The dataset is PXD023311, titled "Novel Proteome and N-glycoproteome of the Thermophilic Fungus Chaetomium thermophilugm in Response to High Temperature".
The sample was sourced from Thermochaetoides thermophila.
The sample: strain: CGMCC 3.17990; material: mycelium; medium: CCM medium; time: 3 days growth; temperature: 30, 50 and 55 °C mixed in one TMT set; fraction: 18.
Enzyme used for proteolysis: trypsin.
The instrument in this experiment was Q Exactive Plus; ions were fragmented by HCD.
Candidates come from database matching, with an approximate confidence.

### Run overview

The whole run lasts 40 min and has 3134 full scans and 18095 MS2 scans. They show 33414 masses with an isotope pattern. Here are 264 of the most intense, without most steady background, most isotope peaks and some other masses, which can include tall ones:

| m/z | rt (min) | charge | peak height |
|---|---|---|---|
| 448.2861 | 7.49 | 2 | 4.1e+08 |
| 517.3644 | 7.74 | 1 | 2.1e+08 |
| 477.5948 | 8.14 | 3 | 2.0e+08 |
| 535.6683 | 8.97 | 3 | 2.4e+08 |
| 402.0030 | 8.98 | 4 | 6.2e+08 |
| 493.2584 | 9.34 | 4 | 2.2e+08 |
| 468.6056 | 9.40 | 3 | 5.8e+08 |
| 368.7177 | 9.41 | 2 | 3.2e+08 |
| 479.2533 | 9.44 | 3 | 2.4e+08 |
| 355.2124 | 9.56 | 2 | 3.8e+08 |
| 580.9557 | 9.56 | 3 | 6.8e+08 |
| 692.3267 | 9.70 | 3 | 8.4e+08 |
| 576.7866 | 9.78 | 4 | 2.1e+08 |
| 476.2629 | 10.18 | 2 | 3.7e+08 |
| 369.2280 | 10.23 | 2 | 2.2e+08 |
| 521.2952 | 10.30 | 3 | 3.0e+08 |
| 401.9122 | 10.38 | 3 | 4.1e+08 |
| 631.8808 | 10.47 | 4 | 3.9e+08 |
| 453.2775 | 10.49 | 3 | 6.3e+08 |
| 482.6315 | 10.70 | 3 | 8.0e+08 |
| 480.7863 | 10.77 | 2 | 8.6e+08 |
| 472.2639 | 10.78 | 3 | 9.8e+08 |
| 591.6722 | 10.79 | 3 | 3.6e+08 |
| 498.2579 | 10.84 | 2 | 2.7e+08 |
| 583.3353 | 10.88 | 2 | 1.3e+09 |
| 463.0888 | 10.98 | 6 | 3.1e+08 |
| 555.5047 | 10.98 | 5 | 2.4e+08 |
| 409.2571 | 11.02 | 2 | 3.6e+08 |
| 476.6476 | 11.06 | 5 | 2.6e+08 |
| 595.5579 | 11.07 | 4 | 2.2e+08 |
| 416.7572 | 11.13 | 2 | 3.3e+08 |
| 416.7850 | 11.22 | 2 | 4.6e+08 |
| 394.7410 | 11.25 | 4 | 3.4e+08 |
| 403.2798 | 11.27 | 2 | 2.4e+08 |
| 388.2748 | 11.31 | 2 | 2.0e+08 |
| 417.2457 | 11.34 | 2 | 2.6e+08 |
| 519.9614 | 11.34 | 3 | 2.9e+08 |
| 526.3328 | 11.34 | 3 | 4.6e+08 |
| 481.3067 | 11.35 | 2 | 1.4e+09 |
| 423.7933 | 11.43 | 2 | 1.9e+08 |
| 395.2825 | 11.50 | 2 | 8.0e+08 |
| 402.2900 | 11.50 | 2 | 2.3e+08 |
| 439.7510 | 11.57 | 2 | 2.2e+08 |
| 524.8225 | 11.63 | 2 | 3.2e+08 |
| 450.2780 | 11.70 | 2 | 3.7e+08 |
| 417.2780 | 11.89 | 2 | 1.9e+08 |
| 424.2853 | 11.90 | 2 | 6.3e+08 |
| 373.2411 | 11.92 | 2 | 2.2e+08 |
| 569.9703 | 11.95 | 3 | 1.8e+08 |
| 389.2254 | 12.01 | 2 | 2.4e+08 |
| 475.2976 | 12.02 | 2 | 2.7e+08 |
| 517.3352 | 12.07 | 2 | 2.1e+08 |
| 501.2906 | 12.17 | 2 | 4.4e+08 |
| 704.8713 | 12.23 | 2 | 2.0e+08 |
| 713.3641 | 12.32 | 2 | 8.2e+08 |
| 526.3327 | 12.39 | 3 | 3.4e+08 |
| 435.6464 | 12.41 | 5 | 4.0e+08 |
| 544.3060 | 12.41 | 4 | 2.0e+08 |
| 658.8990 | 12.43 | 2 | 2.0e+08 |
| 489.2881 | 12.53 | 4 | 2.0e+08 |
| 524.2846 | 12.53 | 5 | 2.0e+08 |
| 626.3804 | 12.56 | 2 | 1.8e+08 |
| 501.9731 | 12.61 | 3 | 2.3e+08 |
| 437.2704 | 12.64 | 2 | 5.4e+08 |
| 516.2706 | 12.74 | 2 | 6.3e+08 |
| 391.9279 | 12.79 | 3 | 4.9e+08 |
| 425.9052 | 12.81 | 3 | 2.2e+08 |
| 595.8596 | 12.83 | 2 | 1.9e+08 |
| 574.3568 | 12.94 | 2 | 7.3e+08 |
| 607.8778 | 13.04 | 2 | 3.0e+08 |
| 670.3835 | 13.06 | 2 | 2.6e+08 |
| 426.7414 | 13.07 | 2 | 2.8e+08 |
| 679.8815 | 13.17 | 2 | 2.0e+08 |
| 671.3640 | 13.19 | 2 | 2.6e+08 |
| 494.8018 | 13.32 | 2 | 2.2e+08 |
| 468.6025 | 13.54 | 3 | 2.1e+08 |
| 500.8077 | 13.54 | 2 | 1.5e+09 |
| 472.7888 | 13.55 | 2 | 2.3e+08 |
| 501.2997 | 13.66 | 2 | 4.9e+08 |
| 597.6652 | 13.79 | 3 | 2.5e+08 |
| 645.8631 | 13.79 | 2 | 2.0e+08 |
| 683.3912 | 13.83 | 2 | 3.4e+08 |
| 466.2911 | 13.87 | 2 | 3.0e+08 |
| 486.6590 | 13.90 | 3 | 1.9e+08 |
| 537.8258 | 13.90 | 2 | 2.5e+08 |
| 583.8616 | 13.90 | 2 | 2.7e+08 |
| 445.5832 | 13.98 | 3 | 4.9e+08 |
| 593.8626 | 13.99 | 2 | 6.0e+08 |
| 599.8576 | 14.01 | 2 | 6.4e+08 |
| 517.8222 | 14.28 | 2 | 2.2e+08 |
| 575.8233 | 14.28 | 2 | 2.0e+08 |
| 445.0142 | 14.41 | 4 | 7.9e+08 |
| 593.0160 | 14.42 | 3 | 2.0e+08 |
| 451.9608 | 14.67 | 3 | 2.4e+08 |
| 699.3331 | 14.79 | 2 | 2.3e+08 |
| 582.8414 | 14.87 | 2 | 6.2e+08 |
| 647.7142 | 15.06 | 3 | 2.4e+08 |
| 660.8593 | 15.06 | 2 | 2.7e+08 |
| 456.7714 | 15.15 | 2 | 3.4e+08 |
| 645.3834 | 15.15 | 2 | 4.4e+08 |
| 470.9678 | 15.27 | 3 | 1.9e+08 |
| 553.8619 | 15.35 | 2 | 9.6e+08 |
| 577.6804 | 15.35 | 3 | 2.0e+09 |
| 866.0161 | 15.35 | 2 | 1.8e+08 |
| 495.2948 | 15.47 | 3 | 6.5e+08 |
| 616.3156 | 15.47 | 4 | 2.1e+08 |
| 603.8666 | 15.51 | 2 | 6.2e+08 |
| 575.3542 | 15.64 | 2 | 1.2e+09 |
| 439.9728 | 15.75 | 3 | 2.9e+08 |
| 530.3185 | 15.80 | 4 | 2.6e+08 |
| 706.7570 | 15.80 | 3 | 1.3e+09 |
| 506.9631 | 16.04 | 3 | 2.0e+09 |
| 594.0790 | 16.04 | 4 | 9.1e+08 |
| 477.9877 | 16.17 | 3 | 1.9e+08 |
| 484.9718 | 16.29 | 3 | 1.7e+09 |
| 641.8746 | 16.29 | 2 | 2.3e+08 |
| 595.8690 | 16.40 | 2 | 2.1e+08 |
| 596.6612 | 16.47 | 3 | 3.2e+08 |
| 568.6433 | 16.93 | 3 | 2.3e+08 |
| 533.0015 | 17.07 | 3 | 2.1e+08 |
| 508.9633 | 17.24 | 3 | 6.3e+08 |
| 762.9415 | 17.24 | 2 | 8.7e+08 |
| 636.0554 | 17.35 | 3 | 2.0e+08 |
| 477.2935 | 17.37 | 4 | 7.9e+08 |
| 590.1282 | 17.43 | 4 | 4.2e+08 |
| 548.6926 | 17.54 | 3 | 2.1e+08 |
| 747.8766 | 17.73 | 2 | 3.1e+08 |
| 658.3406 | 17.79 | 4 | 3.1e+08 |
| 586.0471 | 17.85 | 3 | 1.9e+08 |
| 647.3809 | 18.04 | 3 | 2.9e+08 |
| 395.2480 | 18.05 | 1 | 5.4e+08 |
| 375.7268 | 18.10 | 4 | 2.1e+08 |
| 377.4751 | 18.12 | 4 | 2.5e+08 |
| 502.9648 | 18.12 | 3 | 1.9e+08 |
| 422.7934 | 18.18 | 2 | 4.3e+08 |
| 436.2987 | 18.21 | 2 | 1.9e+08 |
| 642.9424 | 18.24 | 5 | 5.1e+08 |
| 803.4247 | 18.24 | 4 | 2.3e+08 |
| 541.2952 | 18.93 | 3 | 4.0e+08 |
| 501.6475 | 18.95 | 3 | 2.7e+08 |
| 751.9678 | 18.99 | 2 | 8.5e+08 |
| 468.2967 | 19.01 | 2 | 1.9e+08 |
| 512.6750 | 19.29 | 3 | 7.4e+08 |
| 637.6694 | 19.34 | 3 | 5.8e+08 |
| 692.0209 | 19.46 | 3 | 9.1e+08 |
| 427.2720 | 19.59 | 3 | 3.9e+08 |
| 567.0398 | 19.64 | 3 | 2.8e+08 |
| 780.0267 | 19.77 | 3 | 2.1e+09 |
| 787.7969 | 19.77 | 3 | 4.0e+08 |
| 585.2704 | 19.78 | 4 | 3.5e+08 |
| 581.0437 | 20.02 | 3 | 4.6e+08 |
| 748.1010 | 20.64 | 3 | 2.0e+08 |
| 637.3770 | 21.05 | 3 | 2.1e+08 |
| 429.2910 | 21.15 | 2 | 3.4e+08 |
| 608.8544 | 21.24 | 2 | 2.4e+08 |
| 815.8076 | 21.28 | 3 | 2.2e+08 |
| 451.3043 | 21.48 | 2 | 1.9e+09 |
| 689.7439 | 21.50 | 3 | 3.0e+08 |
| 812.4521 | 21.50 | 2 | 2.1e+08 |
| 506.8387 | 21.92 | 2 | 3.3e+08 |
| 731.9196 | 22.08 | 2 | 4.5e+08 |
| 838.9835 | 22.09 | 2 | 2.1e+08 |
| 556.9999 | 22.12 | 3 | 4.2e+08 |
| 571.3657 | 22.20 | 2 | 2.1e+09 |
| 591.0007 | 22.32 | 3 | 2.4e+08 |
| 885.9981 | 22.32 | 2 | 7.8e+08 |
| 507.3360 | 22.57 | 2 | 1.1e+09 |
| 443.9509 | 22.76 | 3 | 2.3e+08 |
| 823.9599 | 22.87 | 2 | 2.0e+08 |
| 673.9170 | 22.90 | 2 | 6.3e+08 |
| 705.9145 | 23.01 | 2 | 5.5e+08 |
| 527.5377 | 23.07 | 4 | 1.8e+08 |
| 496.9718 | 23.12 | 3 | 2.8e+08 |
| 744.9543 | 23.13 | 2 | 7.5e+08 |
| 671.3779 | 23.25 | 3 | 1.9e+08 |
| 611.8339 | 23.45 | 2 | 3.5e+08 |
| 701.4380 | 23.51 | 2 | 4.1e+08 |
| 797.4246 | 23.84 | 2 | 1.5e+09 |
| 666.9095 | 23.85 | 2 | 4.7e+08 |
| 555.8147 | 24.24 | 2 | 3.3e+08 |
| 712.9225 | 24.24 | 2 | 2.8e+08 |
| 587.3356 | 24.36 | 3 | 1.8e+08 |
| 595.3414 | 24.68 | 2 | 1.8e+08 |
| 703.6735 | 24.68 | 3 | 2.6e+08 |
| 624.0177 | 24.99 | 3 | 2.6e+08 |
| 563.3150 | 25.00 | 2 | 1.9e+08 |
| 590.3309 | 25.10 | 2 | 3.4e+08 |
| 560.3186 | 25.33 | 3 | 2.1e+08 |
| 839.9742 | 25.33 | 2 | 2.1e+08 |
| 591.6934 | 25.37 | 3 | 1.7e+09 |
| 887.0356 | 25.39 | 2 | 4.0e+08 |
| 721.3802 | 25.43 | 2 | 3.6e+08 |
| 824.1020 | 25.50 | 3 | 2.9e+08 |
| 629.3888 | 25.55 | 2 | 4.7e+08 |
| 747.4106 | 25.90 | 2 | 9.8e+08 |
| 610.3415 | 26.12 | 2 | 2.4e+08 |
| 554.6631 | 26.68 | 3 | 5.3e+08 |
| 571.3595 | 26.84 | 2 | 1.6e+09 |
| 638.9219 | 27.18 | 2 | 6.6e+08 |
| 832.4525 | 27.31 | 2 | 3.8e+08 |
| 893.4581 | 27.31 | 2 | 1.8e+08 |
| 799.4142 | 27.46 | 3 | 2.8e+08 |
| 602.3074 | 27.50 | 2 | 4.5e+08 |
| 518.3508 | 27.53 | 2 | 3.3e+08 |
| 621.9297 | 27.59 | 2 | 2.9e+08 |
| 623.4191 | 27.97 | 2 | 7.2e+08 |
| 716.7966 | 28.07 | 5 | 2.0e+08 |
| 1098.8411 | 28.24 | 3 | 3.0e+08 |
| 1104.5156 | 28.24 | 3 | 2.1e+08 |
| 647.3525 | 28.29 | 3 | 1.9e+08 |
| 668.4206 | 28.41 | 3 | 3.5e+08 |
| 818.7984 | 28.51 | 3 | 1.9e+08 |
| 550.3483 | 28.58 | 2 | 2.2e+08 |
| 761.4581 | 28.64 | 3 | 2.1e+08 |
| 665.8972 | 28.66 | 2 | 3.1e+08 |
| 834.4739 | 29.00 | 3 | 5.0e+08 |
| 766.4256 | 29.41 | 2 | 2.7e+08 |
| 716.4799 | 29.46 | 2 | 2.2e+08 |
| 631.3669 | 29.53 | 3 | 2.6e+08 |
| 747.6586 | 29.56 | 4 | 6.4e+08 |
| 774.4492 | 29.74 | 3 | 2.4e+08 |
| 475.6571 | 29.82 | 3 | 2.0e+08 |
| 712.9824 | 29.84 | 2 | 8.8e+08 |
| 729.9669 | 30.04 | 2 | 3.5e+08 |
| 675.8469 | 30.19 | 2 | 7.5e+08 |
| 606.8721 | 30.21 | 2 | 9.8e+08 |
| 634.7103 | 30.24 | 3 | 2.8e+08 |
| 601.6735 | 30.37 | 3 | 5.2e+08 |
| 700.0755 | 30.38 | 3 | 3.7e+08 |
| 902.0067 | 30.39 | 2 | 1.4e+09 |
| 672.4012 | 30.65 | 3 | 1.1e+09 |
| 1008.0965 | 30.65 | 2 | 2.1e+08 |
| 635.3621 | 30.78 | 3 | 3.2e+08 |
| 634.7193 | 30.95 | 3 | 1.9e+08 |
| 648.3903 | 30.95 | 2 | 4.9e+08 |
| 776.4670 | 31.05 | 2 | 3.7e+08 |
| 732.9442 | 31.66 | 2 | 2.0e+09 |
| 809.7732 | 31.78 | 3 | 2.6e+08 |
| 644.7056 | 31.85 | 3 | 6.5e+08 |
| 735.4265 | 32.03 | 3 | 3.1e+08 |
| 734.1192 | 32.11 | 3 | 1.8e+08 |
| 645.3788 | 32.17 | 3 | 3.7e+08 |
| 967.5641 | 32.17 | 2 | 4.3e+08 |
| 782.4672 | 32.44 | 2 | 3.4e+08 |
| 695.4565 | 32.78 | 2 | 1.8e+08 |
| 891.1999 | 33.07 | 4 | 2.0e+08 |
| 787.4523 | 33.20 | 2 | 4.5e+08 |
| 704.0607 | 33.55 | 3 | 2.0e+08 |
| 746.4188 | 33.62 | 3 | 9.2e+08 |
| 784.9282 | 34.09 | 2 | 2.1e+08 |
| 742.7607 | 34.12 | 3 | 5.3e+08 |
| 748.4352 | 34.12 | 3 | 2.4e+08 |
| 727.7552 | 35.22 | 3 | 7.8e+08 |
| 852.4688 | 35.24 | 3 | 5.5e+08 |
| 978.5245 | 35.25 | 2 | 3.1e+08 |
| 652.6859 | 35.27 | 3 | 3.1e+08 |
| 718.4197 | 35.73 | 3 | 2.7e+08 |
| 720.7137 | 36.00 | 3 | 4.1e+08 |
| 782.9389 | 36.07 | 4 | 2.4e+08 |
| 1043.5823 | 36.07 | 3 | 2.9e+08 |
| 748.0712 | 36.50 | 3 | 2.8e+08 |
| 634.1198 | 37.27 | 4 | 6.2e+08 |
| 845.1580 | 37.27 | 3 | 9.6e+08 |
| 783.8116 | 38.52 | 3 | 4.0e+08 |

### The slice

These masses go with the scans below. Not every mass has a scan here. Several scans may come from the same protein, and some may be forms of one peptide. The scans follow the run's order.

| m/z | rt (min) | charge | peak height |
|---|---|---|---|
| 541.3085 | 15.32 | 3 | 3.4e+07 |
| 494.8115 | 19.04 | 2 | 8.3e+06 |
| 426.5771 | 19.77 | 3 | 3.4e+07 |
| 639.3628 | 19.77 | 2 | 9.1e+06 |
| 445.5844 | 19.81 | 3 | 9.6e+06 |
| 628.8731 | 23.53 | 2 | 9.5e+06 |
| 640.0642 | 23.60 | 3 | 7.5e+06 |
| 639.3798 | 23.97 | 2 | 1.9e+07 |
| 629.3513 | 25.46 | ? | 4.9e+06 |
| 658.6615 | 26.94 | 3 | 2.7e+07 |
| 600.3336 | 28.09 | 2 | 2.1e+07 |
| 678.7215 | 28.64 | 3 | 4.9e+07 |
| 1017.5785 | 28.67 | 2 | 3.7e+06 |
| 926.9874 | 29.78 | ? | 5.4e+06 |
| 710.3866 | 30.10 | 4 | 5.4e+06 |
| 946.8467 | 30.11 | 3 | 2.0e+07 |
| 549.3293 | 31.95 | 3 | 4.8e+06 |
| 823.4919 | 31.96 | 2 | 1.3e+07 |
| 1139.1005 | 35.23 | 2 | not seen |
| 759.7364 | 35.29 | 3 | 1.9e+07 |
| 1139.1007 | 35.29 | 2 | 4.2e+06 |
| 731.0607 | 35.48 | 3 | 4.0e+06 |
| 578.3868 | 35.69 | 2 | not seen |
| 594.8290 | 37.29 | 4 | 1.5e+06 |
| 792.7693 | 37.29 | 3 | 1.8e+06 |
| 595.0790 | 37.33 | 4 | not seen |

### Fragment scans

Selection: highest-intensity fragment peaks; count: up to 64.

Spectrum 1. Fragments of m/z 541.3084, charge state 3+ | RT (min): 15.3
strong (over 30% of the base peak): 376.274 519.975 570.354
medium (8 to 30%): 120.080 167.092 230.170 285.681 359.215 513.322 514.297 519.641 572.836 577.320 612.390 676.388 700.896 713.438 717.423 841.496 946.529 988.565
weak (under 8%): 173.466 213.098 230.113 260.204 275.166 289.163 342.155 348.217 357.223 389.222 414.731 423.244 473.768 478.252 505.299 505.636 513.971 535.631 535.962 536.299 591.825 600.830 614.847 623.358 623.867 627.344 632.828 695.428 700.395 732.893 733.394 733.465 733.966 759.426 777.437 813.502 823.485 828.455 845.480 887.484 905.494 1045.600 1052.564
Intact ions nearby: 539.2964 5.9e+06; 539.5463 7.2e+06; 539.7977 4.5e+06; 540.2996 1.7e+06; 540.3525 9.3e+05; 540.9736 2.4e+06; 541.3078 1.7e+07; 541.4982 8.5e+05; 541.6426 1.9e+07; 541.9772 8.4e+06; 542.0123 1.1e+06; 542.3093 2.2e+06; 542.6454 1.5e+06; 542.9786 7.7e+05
Fragment ions: none
Assignment: unidentified

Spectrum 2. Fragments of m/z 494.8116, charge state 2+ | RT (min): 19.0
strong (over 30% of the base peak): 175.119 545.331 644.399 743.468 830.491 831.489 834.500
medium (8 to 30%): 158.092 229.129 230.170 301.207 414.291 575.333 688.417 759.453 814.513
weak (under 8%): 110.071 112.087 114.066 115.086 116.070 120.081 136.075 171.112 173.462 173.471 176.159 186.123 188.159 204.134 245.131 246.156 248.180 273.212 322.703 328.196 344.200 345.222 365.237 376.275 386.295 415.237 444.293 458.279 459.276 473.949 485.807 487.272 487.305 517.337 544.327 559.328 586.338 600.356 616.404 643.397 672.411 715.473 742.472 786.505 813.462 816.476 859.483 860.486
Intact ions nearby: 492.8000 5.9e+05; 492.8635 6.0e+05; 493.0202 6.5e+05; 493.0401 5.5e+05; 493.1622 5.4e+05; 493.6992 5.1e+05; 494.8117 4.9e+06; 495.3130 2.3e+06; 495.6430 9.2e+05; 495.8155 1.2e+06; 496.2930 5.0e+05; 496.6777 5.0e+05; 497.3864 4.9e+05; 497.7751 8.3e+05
Fragment ions: imm R-NH3 112.09, y1-NH3 158.09, internal VA 171.11, y1 175.12, y2-NH3 229.13, whole tag 230.17, internal LM 245.13, y2 246.16, a1 273.21, b1 301.21, y3-NH3 328.20, internal LMV 344.20, y3 345.22, a2 386.30, b2 414.29, y4 444.29, prec-H2O 2+ 485.81, a3 517.34, b3 545.33, y5 575.33, a4 616.40, b4 644.40, y6 688.42, a5 715.47, b5 743.47, a6 786.51, b6 814.51
Assignment: (tmt)-ALMVVAR - secure
From: AB hydrolase-1 domain-containing protein (CTHT_0024670, G0S5L4, Chaetomium thermophilum)

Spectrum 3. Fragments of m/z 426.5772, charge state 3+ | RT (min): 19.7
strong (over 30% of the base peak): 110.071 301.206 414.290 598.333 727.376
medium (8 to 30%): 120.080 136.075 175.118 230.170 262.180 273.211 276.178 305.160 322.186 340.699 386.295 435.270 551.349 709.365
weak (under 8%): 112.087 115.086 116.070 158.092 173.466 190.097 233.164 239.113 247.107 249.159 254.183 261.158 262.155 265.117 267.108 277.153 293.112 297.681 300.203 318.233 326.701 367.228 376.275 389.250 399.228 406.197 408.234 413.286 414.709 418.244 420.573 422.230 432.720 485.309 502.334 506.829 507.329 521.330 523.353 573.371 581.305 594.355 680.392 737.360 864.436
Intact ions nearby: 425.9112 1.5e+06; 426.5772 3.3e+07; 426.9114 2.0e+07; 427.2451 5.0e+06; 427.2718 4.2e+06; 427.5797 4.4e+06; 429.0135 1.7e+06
Fragment ions: imm H 110.07, imm R-NH3 112.09, imm F 120.08, imm Y 136.08, y1-NH3 158.09, y1 175.12, whole tag 230.17, internal LF-CO 233.16, internal HE-CO 239.11, internal YL-CO 249.16, internal LF 261.16, internal EY-CO 265.12, internal HE 267.11, a1 273.21, b3 2+ 276.18, internal YL 277.15, internal EY 293.11, b1 301.21, y2-NH3 305.16, y2 322.19, b4 2+ 340.70, a2 386.30, internal EYL 406.20, b2 414.29, y3-NH3 418.24, prec-H2O 3+ 420.57, b5 2+ 422.23, y6 2+ 432.72, y3 435.27, a3 523.35, b3 551.35, y4-NH3 581.31, y4 598.33, b4 680.39, y5-H2O 709.37, y5 727.38, y6 864.44
Assignment: (tmt)-AIHEYLFR - secure
From: 40S ribosomal protein s10-like protein (CTHT_0002610, G0RZD8, Chaetomium thermophilum)
Likely also present: (tmt)-HLGGLAIITR (3+), giving y3 389.25, y4 502.33, y5 573.37, b4 594.36

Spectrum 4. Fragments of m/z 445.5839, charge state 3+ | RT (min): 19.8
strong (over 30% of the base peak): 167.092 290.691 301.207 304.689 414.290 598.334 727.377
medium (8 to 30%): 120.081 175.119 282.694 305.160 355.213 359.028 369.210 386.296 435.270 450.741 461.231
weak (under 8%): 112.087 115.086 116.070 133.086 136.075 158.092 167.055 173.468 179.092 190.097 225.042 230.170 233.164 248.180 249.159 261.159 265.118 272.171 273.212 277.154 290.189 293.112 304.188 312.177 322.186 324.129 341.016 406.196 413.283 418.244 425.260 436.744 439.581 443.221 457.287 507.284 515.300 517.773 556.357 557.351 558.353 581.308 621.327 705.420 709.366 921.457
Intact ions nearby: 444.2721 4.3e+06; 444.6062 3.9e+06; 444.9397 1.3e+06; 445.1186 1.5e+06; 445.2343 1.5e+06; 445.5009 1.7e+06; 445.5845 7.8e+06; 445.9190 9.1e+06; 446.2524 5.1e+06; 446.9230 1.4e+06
Relative to scan 3, the neutral mass is about 57.02 Da heavier. Shared peaks include that scan's b1, b2, y1, y2, y3, y4 and y5. Moved by the same mass, divided by the ion's charge: scan 3's b3 2+ to 304.69, b4 2+ to 369.21, b5 2+ to 450.74, y6 to 921.46, y6 2+ to 461.23.
Fragment ions: imm R-NH3 112.09, imm F 120.08, imm Y 136.08, y1-NH3 158.09, y1 175.12, whole tag 230.17, internal LF-CO 233.16, internal YL-CO 249.16, internal LF 261.16, internal EY-CO 265.12, a1 273.21, internal YL 277.15, internal EY 293.11, b1 301.21, b3 2+ 304.69, y2-NH3 305.16, y2 322.19, internal H(cam)E 324.13, b4 2+ 369.21, a2 386.30, internal EYL 406.20, b2 414.29, y3-NH3 418.24, y3 435.27, prec-H2O 3+ 439.58, b5 2+ 450.74, y6 2+ 461.23, b6 2+ 507.28, y7 2+ 517.77, y4-NH3 581.31, y4 598.33, y5-H2O 709.37, y5 727.38, y6 921.46
Assignment: (tmt)-AIH(cam)EYLFR - probable
From: 40S ribosomal protein s10-like protein (CTHT_0002610, G0RZD8, Chaetomium thermophilum)

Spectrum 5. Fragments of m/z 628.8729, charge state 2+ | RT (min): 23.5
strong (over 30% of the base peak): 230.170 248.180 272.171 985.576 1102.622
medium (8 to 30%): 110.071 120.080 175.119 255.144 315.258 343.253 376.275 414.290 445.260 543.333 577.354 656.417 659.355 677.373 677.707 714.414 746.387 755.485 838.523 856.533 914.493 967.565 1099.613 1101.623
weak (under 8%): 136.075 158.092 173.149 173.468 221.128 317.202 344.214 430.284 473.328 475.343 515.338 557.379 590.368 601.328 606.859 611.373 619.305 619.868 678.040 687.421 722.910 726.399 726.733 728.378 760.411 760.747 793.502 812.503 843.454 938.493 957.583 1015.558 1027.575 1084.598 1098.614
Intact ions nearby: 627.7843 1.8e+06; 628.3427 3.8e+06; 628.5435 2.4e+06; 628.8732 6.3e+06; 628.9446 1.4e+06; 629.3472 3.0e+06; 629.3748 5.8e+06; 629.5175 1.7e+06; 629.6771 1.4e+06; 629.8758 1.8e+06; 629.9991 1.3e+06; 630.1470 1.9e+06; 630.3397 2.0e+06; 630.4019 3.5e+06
Fragment ions: y1-NH3 158.09, y1 175.12, whole tag 230.17, y2-NH3 255.14, y2 272.17, a1 315.26, b1 343.25, b2 414.29, a3 515.34, b3 543.33, y5 601.33, prec-H2O 2+ 619.87, b4 656.42, y6 714.41, b5 755.49, b6-H2O 838.52, y7 843.45, b6 856.53, y8 914.49, a7 957.58, b7-H2O 967.57, b7 985.58
Assignment: (tmt)-LAELVTEPR - secure
From: Uncharacterized protein (CTHT_0073620, G0SHW6, Chaetomium thermophilum)

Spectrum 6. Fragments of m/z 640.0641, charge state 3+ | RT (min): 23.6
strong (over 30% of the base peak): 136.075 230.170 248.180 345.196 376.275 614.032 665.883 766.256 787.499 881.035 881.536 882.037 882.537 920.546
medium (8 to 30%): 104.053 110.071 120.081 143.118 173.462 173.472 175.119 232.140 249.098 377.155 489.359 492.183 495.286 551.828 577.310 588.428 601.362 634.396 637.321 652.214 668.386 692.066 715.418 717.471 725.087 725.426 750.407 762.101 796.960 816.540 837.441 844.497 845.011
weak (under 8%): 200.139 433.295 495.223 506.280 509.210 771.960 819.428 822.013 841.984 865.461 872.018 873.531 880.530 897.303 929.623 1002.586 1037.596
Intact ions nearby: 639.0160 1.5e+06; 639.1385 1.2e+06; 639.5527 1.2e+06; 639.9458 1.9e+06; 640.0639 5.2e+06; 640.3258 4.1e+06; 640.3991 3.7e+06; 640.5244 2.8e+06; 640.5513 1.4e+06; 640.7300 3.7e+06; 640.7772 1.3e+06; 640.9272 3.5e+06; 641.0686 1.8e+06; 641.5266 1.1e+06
Fragment ions: whole tag 230.17, b1 345.20, y1 376.28, y2 489.36, b5 2+ 495.29, b6 2+ 551.83, y3 588.43, b7 2+ 601.36, prec-NH3 3+ 634.40, b8 2+ 665.88, b9 2+ 715.42, y4 717.47, b10 2+ 771.96, y10 2+ 787.50, y5 816.54, y6 929.62
Assignment: (tmt)-N(deam)GK(tmt)TELVEVIK(tmt) - secure
From: NAD(P)-binding domain-containing protein (CTHT_0031900, G0S4W4, Chaetomium thermophilum)

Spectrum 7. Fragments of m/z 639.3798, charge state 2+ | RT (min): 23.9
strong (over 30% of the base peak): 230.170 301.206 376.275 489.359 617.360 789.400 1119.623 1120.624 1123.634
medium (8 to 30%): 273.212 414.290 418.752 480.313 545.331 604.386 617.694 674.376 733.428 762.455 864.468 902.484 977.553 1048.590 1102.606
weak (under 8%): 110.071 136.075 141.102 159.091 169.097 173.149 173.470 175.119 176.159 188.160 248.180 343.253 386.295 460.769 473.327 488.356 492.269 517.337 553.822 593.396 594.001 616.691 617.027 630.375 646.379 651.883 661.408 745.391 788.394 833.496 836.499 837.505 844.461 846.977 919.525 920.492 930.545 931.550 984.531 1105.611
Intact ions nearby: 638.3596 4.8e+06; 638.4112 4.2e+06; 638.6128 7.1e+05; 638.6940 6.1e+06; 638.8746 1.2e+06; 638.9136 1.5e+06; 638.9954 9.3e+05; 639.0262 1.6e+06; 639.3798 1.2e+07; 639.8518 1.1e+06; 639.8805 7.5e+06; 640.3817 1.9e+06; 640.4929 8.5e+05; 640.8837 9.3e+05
Fragment ions: whole tag 230.17, a1 273.21, b1 301.21, y1 376.28, a2 386.30, b2 414.29, y2 489.36, a3 517.34, b3 545.33, y3 604.39, prec-H2O 2+ 630.38, a4 646.38, b4 674.38, y4 733.43, b5 789.40, y5 864.47, b6 902.48, y6 977.55
Assignment: (tmt)-ALMEDLK(tmt) - secure
From: AB hydrolase-1 domain-containing protein (CTHT_0024670, G0S5L4, Chaetomium thermophilum)
Likely also present: (tmt)-IHLWGM(ox)PATGDLK(tmt) (3+), giving b2 480.31, b3 593.40, y4 661.41, y5 762.46, y6 833.50, b5 836.50, y7 930.55

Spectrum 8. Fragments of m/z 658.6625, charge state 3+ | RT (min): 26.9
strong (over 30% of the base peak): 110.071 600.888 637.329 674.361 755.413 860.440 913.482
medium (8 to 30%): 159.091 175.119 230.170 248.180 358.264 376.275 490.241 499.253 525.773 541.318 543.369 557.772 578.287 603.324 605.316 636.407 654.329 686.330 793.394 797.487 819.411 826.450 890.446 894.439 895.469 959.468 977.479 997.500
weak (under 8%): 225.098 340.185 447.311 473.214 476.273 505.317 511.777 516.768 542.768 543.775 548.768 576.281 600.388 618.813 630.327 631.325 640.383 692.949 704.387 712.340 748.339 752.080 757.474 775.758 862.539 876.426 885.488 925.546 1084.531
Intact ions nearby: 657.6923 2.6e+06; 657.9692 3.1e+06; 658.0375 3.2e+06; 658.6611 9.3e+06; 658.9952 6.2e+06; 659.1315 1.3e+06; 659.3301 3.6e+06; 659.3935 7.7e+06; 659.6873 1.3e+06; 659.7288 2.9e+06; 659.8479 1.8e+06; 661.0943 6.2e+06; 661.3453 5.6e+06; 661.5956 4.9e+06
Fragment ions: imm H 110.07, imm W 159.09, y1 175.12, internal SH 225.10, whole tag 230.17, y3-NH3 473.21, b2 476.27, y3 490.24, y7 2+ 499.25, b3-CH4SO 541.32, y8 2+ 542.77, b8-H2O 2+ 548.77, b8 2+ 557.77, y9 2+ 578.29, y4 603.32, b3 605.32, prec-CH4SO 3+ 637.33, b4-CH4SO 640.38, y5 674.36, b10 2+ 686.33, b4 704.39, b5-CH4SO 755.41, b5 819.41, b6-CH4SO 826.45, y6 860.44, b6 890.45, b7-CH4SO 913.48, b7-H2O 959.47, b7 977.48, y7 997.50, y8 1084.53
Assignment: (tmt)-M(ox)VEVDASHWALWER - secure
From: AB hydrolase-1 domain-containing protein (CTHT_0024670, G0S5L4, Chaetomium thermophilum)

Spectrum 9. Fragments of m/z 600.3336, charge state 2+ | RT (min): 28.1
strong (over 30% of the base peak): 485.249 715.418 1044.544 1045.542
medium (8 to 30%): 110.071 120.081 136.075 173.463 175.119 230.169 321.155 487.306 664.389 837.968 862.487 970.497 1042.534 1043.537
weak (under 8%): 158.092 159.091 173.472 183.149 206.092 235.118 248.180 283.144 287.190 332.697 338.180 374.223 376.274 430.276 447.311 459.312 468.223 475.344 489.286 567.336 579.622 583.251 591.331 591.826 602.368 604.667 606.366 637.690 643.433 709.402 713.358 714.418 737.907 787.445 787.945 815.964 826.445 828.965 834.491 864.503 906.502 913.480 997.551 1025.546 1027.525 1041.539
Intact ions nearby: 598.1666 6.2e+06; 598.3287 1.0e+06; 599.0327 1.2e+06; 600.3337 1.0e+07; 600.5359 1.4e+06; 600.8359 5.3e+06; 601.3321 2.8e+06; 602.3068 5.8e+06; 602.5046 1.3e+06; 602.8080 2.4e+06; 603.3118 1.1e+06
Fragment ions: imm F 120.08, imm Y 136.08, y1-NH3 158.09, y1 175.12, whole tag 230.17, b1 287.19, y2-NH3 321.16, y2 338.18, b2 374.22, a3 459.31, y3-NH3 468.22, y3 485.25, b3 487.31, y4-NH3 583.25, prec-H2O 2+ 591.33, prec-NH3 2+ 591.83, y5 713.36, b5 715.42, y6 826.45, a6 834.49, b6 862.49, y7 913.48, a7 997.55, b7 1025.55
Assignment: (tmt)-GSLLDFYR - secure
From: NAD(P)-binding domain-containing protein (CTHT_0031900, G0S4W4, Chaetomium thermophilum)

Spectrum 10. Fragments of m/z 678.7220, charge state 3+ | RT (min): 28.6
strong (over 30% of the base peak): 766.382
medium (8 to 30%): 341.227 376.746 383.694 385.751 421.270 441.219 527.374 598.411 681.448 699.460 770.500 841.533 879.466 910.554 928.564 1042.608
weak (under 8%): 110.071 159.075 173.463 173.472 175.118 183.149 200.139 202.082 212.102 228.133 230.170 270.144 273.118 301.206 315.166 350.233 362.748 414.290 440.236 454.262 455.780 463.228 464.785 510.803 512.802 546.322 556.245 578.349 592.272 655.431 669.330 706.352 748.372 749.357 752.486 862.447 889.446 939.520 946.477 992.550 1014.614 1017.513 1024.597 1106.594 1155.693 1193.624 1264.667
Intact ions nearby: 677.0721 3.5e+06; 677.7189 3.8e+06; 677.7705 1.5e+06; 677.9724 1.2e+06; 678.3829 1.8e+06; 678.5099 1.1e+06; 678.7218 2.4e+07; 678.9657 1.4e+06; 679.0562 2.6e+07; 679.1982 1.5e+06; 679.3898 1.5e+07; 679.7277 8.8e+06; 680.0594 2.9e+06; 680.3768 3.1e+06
Fragment ions: imm H 110.07, internal AS 159.08, y1 175.12, internal NI-CO 200.14, internal SN 202.08, internal NI 228.13, whole tag 230.17, internal ASN 273.12, b1 301.21, internal SNI 315.17, y6 2+ 383.69, b2 414.29, y7 2+ 440.24, y3 441.22, internal PLDH 463.23, b3 527.37, y4 556.25, internal PLDHE 592.27, b4 598.41, y5 669.33, b5-H2O 681.45, b5 699.46, y6-H2O 748.37, y6-NH3 749.36, b6-H2O 752.49, y6 766.38, b6 770.50, b7 841.53, y7-NH3 862.45, y7 879.47, b8-H2O 910.55, b8 928.56, y8 992.55, a9 1014.61, b9-H2O 1024.60, b9 1042.61, y9 1106.59, b10 1155.69, y10 1193.62, y11 1264.67
Assignment: (tmt)-ALLATAASNIIPLDHER - secure
From: Sterol-4-alpha-carboxylate 3-dehydrogenase ERG26, decarboxylating (CTHT_0009530, G0S0C5, Chaetomium thermophilum)

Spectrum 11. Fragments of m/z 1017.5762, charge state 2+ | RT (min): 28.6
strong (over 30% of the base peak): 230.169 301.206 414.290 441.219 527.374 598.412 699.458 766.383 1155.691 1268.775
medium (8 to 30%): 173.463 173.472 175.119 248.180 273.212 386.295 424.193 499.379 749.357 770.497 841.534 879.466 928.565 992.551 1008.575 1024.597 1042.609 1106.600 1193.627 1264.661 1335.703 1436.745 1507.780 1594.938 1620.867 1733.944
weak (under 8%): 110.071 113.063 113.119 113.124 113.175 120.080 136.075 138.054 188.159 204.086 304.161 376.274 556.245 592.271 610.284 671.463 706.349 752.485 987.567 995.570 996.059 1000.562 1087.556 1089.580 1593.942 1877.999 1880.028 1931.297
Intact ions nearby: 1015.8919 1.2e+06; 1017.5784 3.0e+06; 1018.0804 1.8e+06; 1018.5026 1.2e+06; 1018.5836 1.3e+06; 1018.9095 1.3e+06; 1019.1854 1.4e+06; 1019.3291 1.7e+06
Same neutral mass as scan 10, in a different charge state and at about the same time. Shared peaks include scan 10's y3, y4, y6, y7, y8, y9, y10 and y11.
Fragment ions: imm H 110.07, y1 175.12, whole tag 230.17, a1 273.21, b1 301.21, y2 304.16, a2 386.30, b2 414.29, y3-NH3 424.19, y3 441.22, a3 499.38, b3 527.37, y4 556.25, internal PLDHE 592.27, b4 598.41, a5 671.46, b5 699.46, y6-NH3 749.36, b6-H2O 752.49, y6 766.38, b6 770.50, b7 841.53, y7 879.47, b8 928.57, y8 992.55, prec-H2O 2+ 1008.58, b9-H2O 1024.60, b9 1042.61, y9 1106.60, b10 1155.69, y10 1193.63, y11 1264.66, b11 1268.78, y12 1335.70, y13 1436.75, y14 1507.78, b14 1593.94, b14 iso1 1594.94, y15 1620.87, y16 1733.94
Assignment: (tmt)-ALLATAASNIIPLDHER - secure
From: Sterol-4-alpha-carboxylate 3-dehydrogenase ERG26, decarboxylating (CTHT_0009530, G0S0C5, Chaetomium thermophilum)

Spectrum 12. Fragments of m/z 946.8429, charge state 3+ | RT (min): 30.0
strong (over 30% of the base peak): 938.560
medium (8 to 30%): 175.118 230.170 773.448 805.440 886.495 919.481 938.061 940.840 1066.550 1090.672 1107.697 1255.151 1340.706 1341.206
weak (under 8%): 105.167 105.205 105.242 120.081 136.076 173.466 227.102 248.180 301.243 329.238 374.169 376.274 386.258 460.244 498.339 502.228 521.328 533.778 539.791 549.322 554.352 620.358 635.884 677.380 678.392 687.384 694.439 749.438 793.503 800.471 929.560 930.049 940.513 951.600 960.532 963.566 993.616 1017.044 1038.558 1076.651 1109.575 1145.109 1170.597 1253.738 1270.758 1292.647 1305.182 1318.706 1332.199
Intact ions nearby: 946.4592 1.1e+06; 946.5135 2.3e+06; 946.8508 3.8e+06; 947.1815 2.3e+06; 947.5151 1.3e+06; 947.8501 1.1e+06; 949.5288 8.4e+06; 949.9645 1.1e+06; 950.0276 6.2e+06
Fragment ions: imm F 120.08, imm Y 136.08, y1 175.12, internal PE 227.10, whole tag 230.17, a1 301.24, b1 329.24, internal FPE 374.17, b2 386.26, y4 498.34, internal PEFQ 502.23, a3 521.33, b3 549.32, y10 2+ 554.35, b4 620.36, y11 2+ 635.88, b5 677.38, y6-NH3 694.44, y13 2+ 773.45, y7-NH3 793.50, b6 805.44, y15 2+ 886.50, b7 919.48, prec-H2O 3+ 940.51, prec-NH3 3+ 940.84, y9-NH3 993.62, y17 2+ 1017.04, a8 1038.56, b8 1066.55, y10-NH3 1090.67, y10 1107.70, y20 2+ 1145.11, b19 2+ 1170.60, y11-NH3 1253.74, y22 2+ 1255.15, y11 1270.76, b10 1292.65, b22 2+ 1332.20
Assignment: (tmt)-VGYAGQNFPEFQYPSIVGRPILR at M+1 - secure
From: Actin-related protein 2 (CTHT_0041870, G0SAD3, Chaetomium thermophilum)

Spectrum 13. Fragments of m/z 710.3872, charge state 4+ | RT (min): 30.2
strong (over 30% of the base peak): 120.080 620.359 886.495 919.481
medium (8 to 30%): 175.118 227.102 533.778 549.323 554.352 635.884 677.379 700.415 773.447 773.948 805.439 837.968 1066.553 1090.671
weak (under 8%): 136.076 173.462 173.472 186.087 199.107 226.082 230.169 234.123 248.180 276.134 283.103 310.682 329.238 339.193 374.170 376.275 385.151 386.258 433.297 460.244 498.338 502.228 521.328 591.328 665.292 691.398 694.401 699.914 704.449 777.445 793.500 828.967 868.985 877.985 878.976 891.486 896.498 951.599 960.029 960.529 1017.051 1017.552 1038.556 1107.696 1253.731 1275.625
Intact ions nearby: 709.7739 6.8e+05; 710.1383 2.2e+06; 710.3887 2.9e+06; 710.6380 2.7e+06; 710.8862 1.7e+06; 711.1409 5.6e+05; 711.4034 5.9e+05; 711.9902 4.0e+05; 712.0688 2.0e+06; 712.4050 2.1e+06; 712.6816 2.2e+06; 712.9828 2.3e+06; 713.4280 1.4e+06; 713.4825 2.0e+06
Fragment ions: imm F 120.08, imm Y 136.08, y1 175.12, internal GQ 186.09, internal PE-CO 199.11, internal PE 227.10, whole tag 230.17, internal FQ 276.13, b1 329.24, internal FPE 374.17, b2 386.26, y4 498.34, internal PEFQ 502.23, a3 521.33, b3 549.32, y10 2+ 554.35, y15 3+ 591.33, b4 620.36, y11 2+ 635.88, internal PEFQY 665.29, b5 677.38, y12-NH3 2+ 691.40, y12 2+ 699.91, y12 2+ iso1 700.42, y13 2+ 773.45, y13 2+ iso1 773.95, a6 777.45, y7-NH3 793.50, b6 805.44, y14-H2O 2+ 828.97, y14 2+ 837.97, y15-NH3 2+ 877.99, y15 2+ 886.50, a7 891.49, b7 919.48, y16 2+ 960.03, y16 2+ iso1 960.53, y17 2+ 1017.05, y17 2+ iso1 1017.55, a8 1038.56, b8 1066.55, y10-NH3 1090.67, y10 1107.70, y11-NH3 1253.73, b10-NH3 1275.63
Assignment: (tmt)-VGYAGQNFPEFQYPSIVGRPILR at M+1 - secure
From: Actin-related protein 2 (CTHT_0041870, G0SAD3, Chaetomium thermophilum)

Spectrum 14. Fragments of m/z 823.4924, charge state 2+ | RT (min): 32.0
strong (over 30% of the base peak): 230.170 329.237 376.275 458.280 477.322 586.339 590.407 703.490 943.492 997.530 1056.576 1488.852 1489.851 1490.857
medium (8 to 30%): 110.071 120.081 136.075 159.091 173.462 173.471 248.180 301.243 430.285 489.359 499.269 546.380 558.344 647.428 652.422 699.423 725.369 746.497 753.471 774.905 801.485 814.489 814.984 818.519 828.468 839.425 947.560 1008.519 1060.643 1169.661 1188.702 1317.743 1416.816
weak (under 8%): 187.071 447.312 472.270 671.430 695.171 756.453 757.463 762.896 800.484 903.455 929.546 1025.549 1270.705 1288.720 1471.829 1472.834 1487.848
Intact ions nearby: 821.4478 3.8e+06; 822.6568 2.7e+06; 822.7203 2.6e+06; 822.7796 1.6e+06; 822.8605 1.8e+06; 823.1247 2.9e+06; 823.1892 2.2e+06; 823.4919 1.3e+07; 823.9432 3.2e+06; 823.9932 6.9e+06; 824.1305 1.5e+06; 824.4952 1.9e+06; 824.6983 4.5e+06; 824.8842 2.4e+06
Fragment ions: whole tag 230.17, a1 301.24, b1 329.24, y1 376.28, a2 430.29, b2 458.28, y2 477.32, a3 558.34, b3 586.34, y3 590.41, a4 671.43, b4 699.42, y4 703.49, y5-NH3 801.49, prec-H2O 2+ 814.49, prec-NH3 2+ 814.98, y5 818.52, b5 828.47, y6-H2O 929.55, b6 943.49, y6 947.56, b7 1056.58, y7 1060.64, b8 1169.66, y8 1188.70, b9 1270.71, y9 1317.74
Assignment: (tmt)-VEQLEDILTK(tmt) - secure
From: Glucosidase 2 subunit beta (CTHT_0046400, G0S9M2, Chaetomium thermophilum)

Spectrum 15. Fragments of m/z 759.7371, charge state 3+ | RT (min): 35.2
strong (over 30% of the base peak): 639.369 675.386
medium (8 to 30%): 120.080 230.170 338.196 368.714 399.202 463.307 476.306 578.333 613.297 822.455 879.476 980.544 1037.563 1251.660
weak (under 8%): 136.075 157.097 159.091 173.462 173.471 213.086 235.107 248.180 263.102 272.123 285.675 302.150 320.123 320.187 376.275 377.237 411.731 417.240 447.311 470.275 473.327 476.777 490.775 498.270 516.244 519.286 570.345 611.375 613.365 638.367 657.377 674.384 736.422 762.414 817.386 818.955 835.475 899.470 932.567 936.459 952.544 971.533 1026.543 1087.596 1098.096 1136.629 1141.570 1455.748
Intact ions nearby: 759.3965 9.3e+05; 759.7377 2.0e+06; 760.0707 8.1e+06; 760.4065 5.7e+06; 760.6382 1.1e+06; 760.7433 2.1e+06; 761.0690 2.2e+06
Fragment ions: imm F 120.08, imm Y 136.08, internal GV 157.10, internal PD 213.09, whole tag 230.17, internal DF-CO 235.11, internal DF 263.10, internal GVD 272.12, internal PFG 302.15, internal DFG 320.12, y4 2+ 338.20, b1 377.24, internal PPFG 399.20, y5 2+ 411.73, y2 463.31, b2 476.31, internal PPFGV 498.27, internal PFGVD 516.24, internal PDK(tmt) 570.35, y3 578.33, a3 611.38, internal PPFGVD 613.30, b3 639.37, y4-H2O 657.38, y4 675.39, b4 736.42, y5 822.46, y6 879.48, a6 952.54, b6 980.54, y7 1026.54, b7 1037.56, b8 1136.63, y8 1141.57, b9 1251.66, b11 1455.75
Assignment: (tmt)-FVYPPFGVDFGFPDK(tmt)S - secure
From: Reductase-like protein (CTHT_0011490, G0S0W6, Chaetomium thermophilum)

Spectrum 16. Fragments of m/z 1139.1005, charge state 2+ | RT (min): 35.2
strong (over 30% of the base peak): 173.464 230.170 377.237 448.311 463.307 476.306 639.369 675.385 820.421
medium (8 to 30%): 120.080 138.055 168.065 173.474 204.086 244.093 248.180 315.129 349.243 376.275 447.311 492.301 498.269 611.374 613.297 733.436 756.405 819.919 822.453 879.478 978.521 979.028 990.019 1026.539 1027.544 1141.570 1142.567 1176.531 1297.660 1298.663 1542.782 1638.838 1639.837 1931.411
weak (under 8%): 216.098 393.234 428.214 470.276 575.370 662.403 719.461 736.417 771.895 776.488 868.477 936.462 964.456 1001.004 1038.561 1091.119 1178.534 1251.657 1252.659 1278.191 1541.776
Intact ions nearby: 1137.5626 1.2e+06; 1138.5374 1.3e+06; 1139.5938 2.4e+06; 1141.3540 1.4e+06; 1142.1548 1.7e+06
Same neutral mass as scan 15, in a different charge state and at about the same time. Recurring here: scan 15's b4, b9, y2, y4, y5, y6, y7 and y8.
Fragment ions: imm F 120.08, whole tag 230.17, a1 349.24, b1 377.24, a2 448.31, y2 463.31, b2 476.31, internal PPFGV 498.27, a3 611.37, internal PPFGVD 613.30, b3 639.37, y4 675.39, b4 736.42, y13 2+ 819.92, y5 822.45, y6 879.48, y7 1026.54, y7 iso1 1027.54, y8 1141.57, b9 1251.66, b9 iso1 1252.66, y10 1297.66, y10 iso1 1298.66, y12 1541.78, y12 iso1 1542.78, y13 1638.84
Assignment: (tmt)-FVYPPFGVDFGFPDK(tmt)S - secure
From: Reductase-like protein (CTHT_0011490, G0S0W6, Chaetomium thermophilum)

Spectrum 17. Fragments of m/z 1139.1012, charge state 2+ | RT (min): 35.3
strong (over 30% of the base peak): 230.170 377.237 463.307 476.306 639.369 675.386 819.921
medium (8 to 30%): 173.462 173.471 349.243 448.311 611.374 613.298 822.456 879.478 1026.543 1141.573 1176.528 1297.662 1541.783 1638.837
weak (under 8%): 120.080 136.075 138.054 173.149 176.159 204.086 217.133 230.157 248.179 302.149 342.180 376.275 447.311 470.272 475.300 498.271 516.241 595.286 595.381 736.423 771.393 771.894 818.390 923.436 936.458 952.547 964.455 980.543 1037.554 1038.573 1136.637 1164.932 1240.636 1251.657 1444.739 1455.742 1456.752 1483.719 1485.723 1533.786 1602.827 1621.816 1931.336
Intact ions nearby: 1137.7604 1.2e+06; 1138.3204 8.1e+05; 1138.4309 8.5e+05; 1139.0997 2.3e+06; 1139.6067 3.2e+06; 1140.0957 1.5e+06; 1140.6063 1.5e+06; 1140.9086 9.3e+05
The same precursor as scan 16 and at about the same time. Recurring here: that scan's y5, y6, y7, y8, y10, y12, y13 and y13 2+.
Fragment ions: imm F 120.08, imm Y 136.08, whole tag 230.17, internal PFG 302.15, internal PPF 342.18, a1 349.24, b1 377.24, a2 448.31, y2 463.31, b2 476.31, internal PPFGV 498.27, internal PFGVD 516.24, a3 611.37, internal PPFGVD 613.30, b3 639.37, y4 675.39, b4 736.42, y12 2+ 771.39, y12 2+ iso1 771.89, y13 2+ 819.92, y5 822.46, y6 879.48, a6 952.55, b6 980.54, y7 1026.54, b7 1037.55, b8 1136.64, y8 1141.57, y9 1240.64, b9 1251.66, y10 1297.66, y11 1444.74, b11 1455.74, b11 iso1 1456.75, y12 1541.78, b12 1602.83, y13-NH3 1621.82, y13 1638.84
Assignment: (tmt)-FVYPPFGVDFGFPDK(tmt)S - secure
From: Reductase-like protein (CTHT_0011490, G0S0W6, Chaetomium thermophilum)

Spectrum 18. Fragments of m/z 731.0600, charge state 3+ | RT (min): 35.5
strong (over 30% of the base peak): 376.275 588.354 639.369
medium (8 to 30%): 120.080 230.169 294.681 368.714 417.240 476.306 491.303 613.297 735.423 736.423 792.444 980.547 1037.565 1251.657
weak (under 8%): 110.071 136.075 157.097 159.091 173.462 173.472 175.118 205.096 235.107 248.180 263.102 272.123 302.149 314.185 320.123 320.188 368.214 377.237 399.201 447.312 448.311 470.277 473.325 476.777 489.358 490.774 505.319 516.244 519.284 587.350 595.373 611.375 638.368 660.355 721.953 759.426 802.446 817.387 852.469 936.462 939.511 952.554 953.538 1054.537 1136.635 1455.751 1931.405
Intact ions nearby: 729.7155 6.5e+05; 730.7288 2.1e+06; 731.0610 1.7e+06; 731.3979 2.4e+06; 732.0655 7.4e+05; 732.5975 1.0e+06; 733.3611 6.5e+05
Fragment ions: imm F 120.08, imm Y 136.08, internal GV 157.10, internal FG 205.10, whole tag 230.17, internal DF-CO 235.11, internal DF 263.10, internal GVD 272.12, y3 2+ 294.68, internal PFG 302.15, internal DFG 320.12, y4 2+ 368.21, y4 2+ iso1 368.71, y1 376.28, b1 377.24, internal PPFG 399.20, a2 448.31, b2 476.31, y2 491.30, internal PFGVD 516.24, y3 588.35, a3 611.38, internal PPFGVD 613.30, b3 639.37, y4 735.42, b4 736.42, y5 792.44, y6 939.51, a6 952.55, b6 980.55, b7 1037.57, y7 1054.54, b8 1136.64, b9 1251.66, b11 1455.75
Assignment: (tmt)-FVYPPFGVDFGFPDK(tmt) at M+1 - secure
From: Reductase-like protein (CTHT_0011490, G0S0W6, Chaetomium thermophilum)

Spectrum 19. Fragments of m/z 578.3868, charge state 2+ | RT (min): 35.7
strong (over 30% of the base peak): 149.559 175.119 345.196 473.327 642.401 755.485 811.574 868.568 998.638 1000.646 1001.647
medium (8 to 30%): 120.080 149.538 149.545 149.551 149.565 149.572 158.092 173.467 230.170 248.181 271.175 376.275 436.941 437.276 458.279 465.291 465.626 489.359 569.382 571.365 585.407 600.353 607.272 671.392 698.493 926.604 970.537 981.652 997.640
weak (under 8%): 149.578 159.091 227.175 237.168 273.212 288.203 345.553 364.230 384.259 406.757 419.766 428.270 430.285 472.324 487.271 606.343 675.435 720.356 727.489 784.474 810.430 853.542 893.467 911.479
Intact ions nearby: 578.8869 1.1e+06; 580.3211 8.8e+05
Fragment ions: y1-NH3 158.09, y1 175.12, internal LI 227.18, whole tag 230.17, y2-NH3 271.18, y2 288.20, b1 345.20, y3-NH3 384.26, a2 430.29, b2 458.28, prec-H2O 2+ 569.38, b3 571.37, y5 585.41, b4 642.40, y6 698.49, a5 727.49, b5 755.49, y7 811.57, b6 868.57, b7 981.65
Assignment: (tmt)-N(deam)LIALLLR - secure
From: Actin-related protein 2 (CTHT_0041870, G0SAD3, Chaetomium thermophilum)

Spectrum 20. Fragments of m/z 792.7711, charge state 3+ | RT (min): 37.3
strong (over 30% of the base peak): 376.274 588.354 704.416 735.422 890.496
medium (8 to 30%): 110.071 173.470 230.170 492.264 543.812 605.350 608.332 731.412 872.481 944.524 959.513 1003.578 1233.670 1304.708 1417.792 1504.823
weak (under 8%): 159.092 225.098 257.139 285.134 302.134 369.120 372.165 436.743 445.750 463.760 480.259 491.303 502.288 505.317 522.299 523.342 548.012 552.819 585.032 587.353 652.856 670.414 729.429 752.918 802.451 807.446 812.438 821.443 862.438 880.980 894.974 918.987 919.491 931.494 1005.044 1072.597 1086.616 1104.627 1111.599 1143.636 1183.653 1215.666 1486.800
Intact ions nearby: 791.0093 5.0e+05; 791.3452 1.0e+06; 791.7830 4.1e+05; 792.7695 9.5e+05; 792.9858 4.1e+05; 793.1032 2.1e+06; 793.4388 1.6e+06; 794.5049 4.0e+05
Fragment ions: imm H 110.07, imm W 159.09, internal SH 225.10, whole tag 230.17, internal HF-CO 257.14, internal HF 285.13, internal TEA 302.13, internal SHF 372.17, y1 376.27, y5 2+ 436.74, y6 2+ 480.26, y2 491.30, b2 492.26, y3 588.35, b3 605.35, b4 704.42, y4 735.42, b12-H2O 2+ 812.44, b12 2+ 821.44, y5 872.48, b5 890.50, b13 2+ 894.97, y6 959.51, b6 1003.58, y7 1072.60, b7-H2O 1086.62, b7 1104.63, y8 1143.64, b8-H2O 1215.67, b8 1233.67, b9 1304.71, b10 1417.79, y11 1486.80, b11 1504.82
Assignment: (tmt)-FDIVWITEALSHFPDK(tmt) - secure
From: Methyltransferase type 11 domain-containing protein (CTHT_0062290, G0SE37, Chaetomium thermophilum)

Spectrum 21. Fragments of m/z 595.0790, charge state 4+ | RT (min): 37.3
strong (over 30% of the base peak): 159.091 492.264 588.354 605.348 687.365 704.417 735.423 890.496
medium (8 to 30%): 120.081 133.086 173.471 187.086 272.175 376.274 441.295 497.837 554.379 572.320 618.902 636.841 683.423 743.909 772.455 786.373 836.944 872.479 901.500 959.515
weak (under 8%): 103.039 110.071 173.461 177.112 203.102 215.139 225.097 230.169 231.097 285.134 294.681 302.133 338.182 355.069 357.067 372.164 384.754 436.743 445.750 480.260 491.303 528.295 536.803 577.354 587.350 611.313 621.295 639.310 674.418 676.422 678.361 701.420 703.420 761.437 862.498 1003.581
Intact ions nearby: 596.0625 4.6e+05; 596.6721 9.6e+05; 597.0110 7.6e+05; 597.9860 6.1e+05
Fragment ions: imm H 110.07, imm F 120.08, imm W 159.09, internal TE-CO 203.10, internal IT 215.14, internal SH 225.10, whole tag 230.17, internal TE 231.10, internal HF 285.13, y3 2+ 294.68, internal TEA 302.13, internal LSH 338.18, internal SHF 372.16, y1 376.27, y5 2+ 436.74, y6 2+ 480.26, y2 491.30, b2 492.26, y7 2+ 536.80, y8 2+ 572.32, a3 577.35, y3 588.35, b3 605.35, y9 2+ 636.84, a4 676.42, y10-H2O 2+ 678.36, y10 2+ 687.37, b4 704.42, y4 735.42, y11 2+ 743.91, y12 2+ 836.94, a5 862.50, y5 872.48, b5 890.50, y6 959.52, b6 1003.58
Assignment: (tmt)-FDIVWITEALSHFPDK(tmt) at M+1 - secure
From: Methyltransferase type 11 domain-containing protein (CTHT_0062290, G0SE37, Chaetomium thermophilum)

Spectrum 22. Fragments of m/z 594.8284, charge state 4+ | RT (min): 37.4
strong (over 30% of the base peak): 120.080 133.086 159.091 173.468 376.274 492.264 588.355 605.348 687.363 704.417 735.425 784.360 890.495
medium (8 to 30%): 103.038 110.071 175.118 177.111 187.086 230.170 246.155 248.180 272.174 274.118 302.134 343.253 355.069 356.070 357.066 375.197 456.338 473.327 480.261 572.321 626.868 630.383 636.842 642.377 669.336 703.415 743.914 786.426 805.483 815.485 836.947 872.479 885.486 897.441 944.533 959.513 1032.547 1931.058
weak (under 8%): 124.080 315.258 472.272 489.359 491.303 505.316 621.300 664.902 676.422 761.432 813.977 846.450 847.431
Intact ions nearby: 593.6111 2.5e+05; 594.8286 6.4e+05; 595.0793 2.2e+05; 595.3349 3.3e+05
Same neutral mass as scan 20, at another charge and at about the same time. Recurring here: that scan's b5, y1, y2, y3, y4, y5, y6 and y6 2+.
Fragment ions: imm H 110.07, imm F 120.08, imm W 159.09, whole tag 230.17, y2 2+ 246.16, internal TEA 302.13, y1 376.27, y6 2+ 480.26, y2 491.30, b2 492.26, y8 2+ 572.32, y3 588.36, b3 605.35, y9 2+ 636.84, a4 676.42, y10 2+ 687.36, b4 704.42, y4 735.43, y11 2+ 743.91, y12 2+ 836.95, y5 872.48, b5 890.50, y6 959.51
Assignment: (tmt)-FDIVWITEALSHFPDK(tmt) - secure
From: Methyltransferase type 11 domain-containing protein (CTHT_0062290, G0SE37, Chaetomium thermophilum)

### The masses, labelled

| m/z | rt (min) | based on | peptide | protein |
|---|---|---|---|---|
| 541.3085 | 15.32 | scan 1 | unlabelled | - |
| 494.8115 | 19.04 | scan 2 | (tmt)-ALMVVAR | AB hydrolase-1 domain-containing protein (G0S5L4) |
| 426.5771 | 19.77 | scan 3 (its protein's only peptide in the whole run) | (tmt)-AIHEYLFR | 40S ribosomal protein s10-like protein (G0RZD8) (rests on one peptide) |
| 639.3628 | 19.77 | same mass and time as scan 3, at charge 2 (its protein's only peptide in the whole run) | (tmt)-AIHEYLFR | 40S ribosomal protein s10-like protein (G0RZD8) (rests on one peptide) |
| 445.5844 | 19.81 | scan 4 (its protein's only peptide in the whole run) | (tmt)-AIH(cam)EYLFR | 40S ribosomal protein s10-like protein (G0RZD8) (rests on one peptide) |
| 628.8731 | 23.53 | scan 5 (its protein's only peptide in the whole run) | (tmt)-LAELVTEPR | Uncharacterized protein (G0SHW6) (rests on one peptide) |
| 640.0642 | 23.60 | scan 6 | (tmt)-N(deam)GK(tmt)TELVEVIK(tmt) | NAD(P)-binding domain-containing protein (G0S4W4) |
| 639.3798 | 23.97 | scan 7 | (tmt)-ALMEDLK(tmt) | AB hydrolase-1 domain-containing protein (G0S5L4) |
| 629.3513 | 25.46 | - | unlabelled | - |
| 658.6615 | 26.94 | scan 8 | (tmt)-M(ox)VEVDASHWALWER | AB hydrolase-1 domain-containing protein (G0S5L4) |
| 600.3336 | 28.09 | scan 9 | (tmt)-GSLLDFYR | NAD(P)-binding domain-containing protein (G0S4W4) |
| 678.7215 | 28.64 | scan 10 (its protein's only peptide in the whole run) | (tmt)-ALLATAASNIIPLDHER | Sterol-4-alpha-carboxylate 3-dehydrogenase ERG26, decarboxylating (G0S0C5) (rests on one peptide) |
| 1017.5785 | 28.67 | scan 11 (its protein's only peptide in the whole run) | (tmt)-ALLATAASNIIPLDHER | Sterol-4-alpha-carboxylate 3-dehydrogenase ERG26, decarboxylating (G0S0C5) (rests on one peptide) |
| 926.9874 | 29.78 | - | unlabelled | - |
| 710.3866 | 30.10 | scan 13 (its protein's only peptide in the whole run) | (tmt)-VGYAGQNFPEFQYPSIVGRPILR at M+1 | Actin-related protein 2 (G0SAD3) (rests on one peptide) |
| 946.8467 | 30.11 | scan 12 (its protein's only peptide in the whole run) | (tmt)-VGYAGQNFPEFQYPSIVGRPILR at M+1 | Actin-related protein 2 (G0SAD3) (rests on one peptide) |
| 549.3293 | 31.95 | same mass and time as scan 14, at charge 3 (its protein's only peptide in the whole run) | (tmt)-VEQLEDILTK(tmt) | Glucosidase 2 subunit beta (G0S9M2) (rests on one peptide) |
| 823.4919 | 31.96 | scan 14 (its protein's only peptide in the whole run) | (tmt)-VEQLEDILTK(tmt) | Glucosidase 2 subunit beta (G0S9M2) (rests on one peptide) |
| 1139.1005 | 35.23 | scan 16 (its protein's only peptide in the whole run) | (tmt)-FVYPPFGVDFGFPDK(tmt)S | Reductase-like protein (G0S0W6) (rests on one peptide) |
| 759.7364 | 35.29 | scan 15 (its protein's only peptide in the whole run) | (tmt)-FVYPPFGVDFGFPDK(tmt)S | Reductase-like protein (G0S0W6) (rests on one peptide) |
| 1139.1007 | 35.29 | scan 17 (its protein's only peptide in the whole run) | (tmt)-FVYPPFGVDFGFPDK(tmt)S | Reductase-like protein (G0S0W6) (rests on one peptide) |
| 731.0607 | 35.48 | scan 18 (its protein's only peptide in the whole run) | (tmt)-FVYPPFGVDFGFPDK(tmt) at M+1 | Reductase-like protein (G0S0W6) (rests on one peptide) |
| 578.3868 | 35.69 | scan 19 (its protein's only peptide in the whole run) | (tmt)-N(deam)LIALLLR | Actin-related protein 2 (G0SAD3) (rests on one peptide) |
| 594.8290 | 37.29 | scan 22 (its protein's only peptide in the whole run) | (tmt)-FDIVWITEALSHFPDK(tmt) | Methyltransferase type 11 domain-containing protein (G0SE37) (rests on one peptide) |
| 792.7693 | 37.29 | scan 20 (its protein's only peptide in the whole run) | (tmt)-FDIVWITEALSHFPDK(tmt) | Methyltransferase type 11 domain-containing protein (G0SE37) (rests on one peptide) |
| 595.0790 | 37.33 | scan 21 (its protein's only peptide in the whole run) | (tmt)-FDIVWITEALSHFPDK(tmt) at M+1 | Methyltransferase type 11 domain-containing protein (G0SE37) (rests on one peptide) |

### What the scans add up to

- Scans 2, 7 and 8: 3 peptides of AB hydrolase-1 domain-containing protein (CTHT_0024670, G0S5L4, Chaetomium thermophilum). These scans cover residues 272-278, 361-367 and 389-402 of its 428 residues.
- Scans 6 and 9: 2 peptides of NAD(P)-binding domain-containing protein (CTHT_0031900, G0S4W4, Chaetomium thermophilum). These scans cover residues 242-249 and 287-297 of its 302 residues.
- Scans 12, 13 and 19: 2 peptides of Actin-related protein 2 (CTHT_0041870, G0SAD3, Chaetomium thermophilum). These scans cover residues 18-40 and 190-197 of its 390 residues.
- Scans 15, 16, 17 and 18: 2 peptides of Reductase-like protein (CTHT_0011490, G0S0W6, Chaetomium thermophilum). These scans cover residues 295-310 of its 310 residues.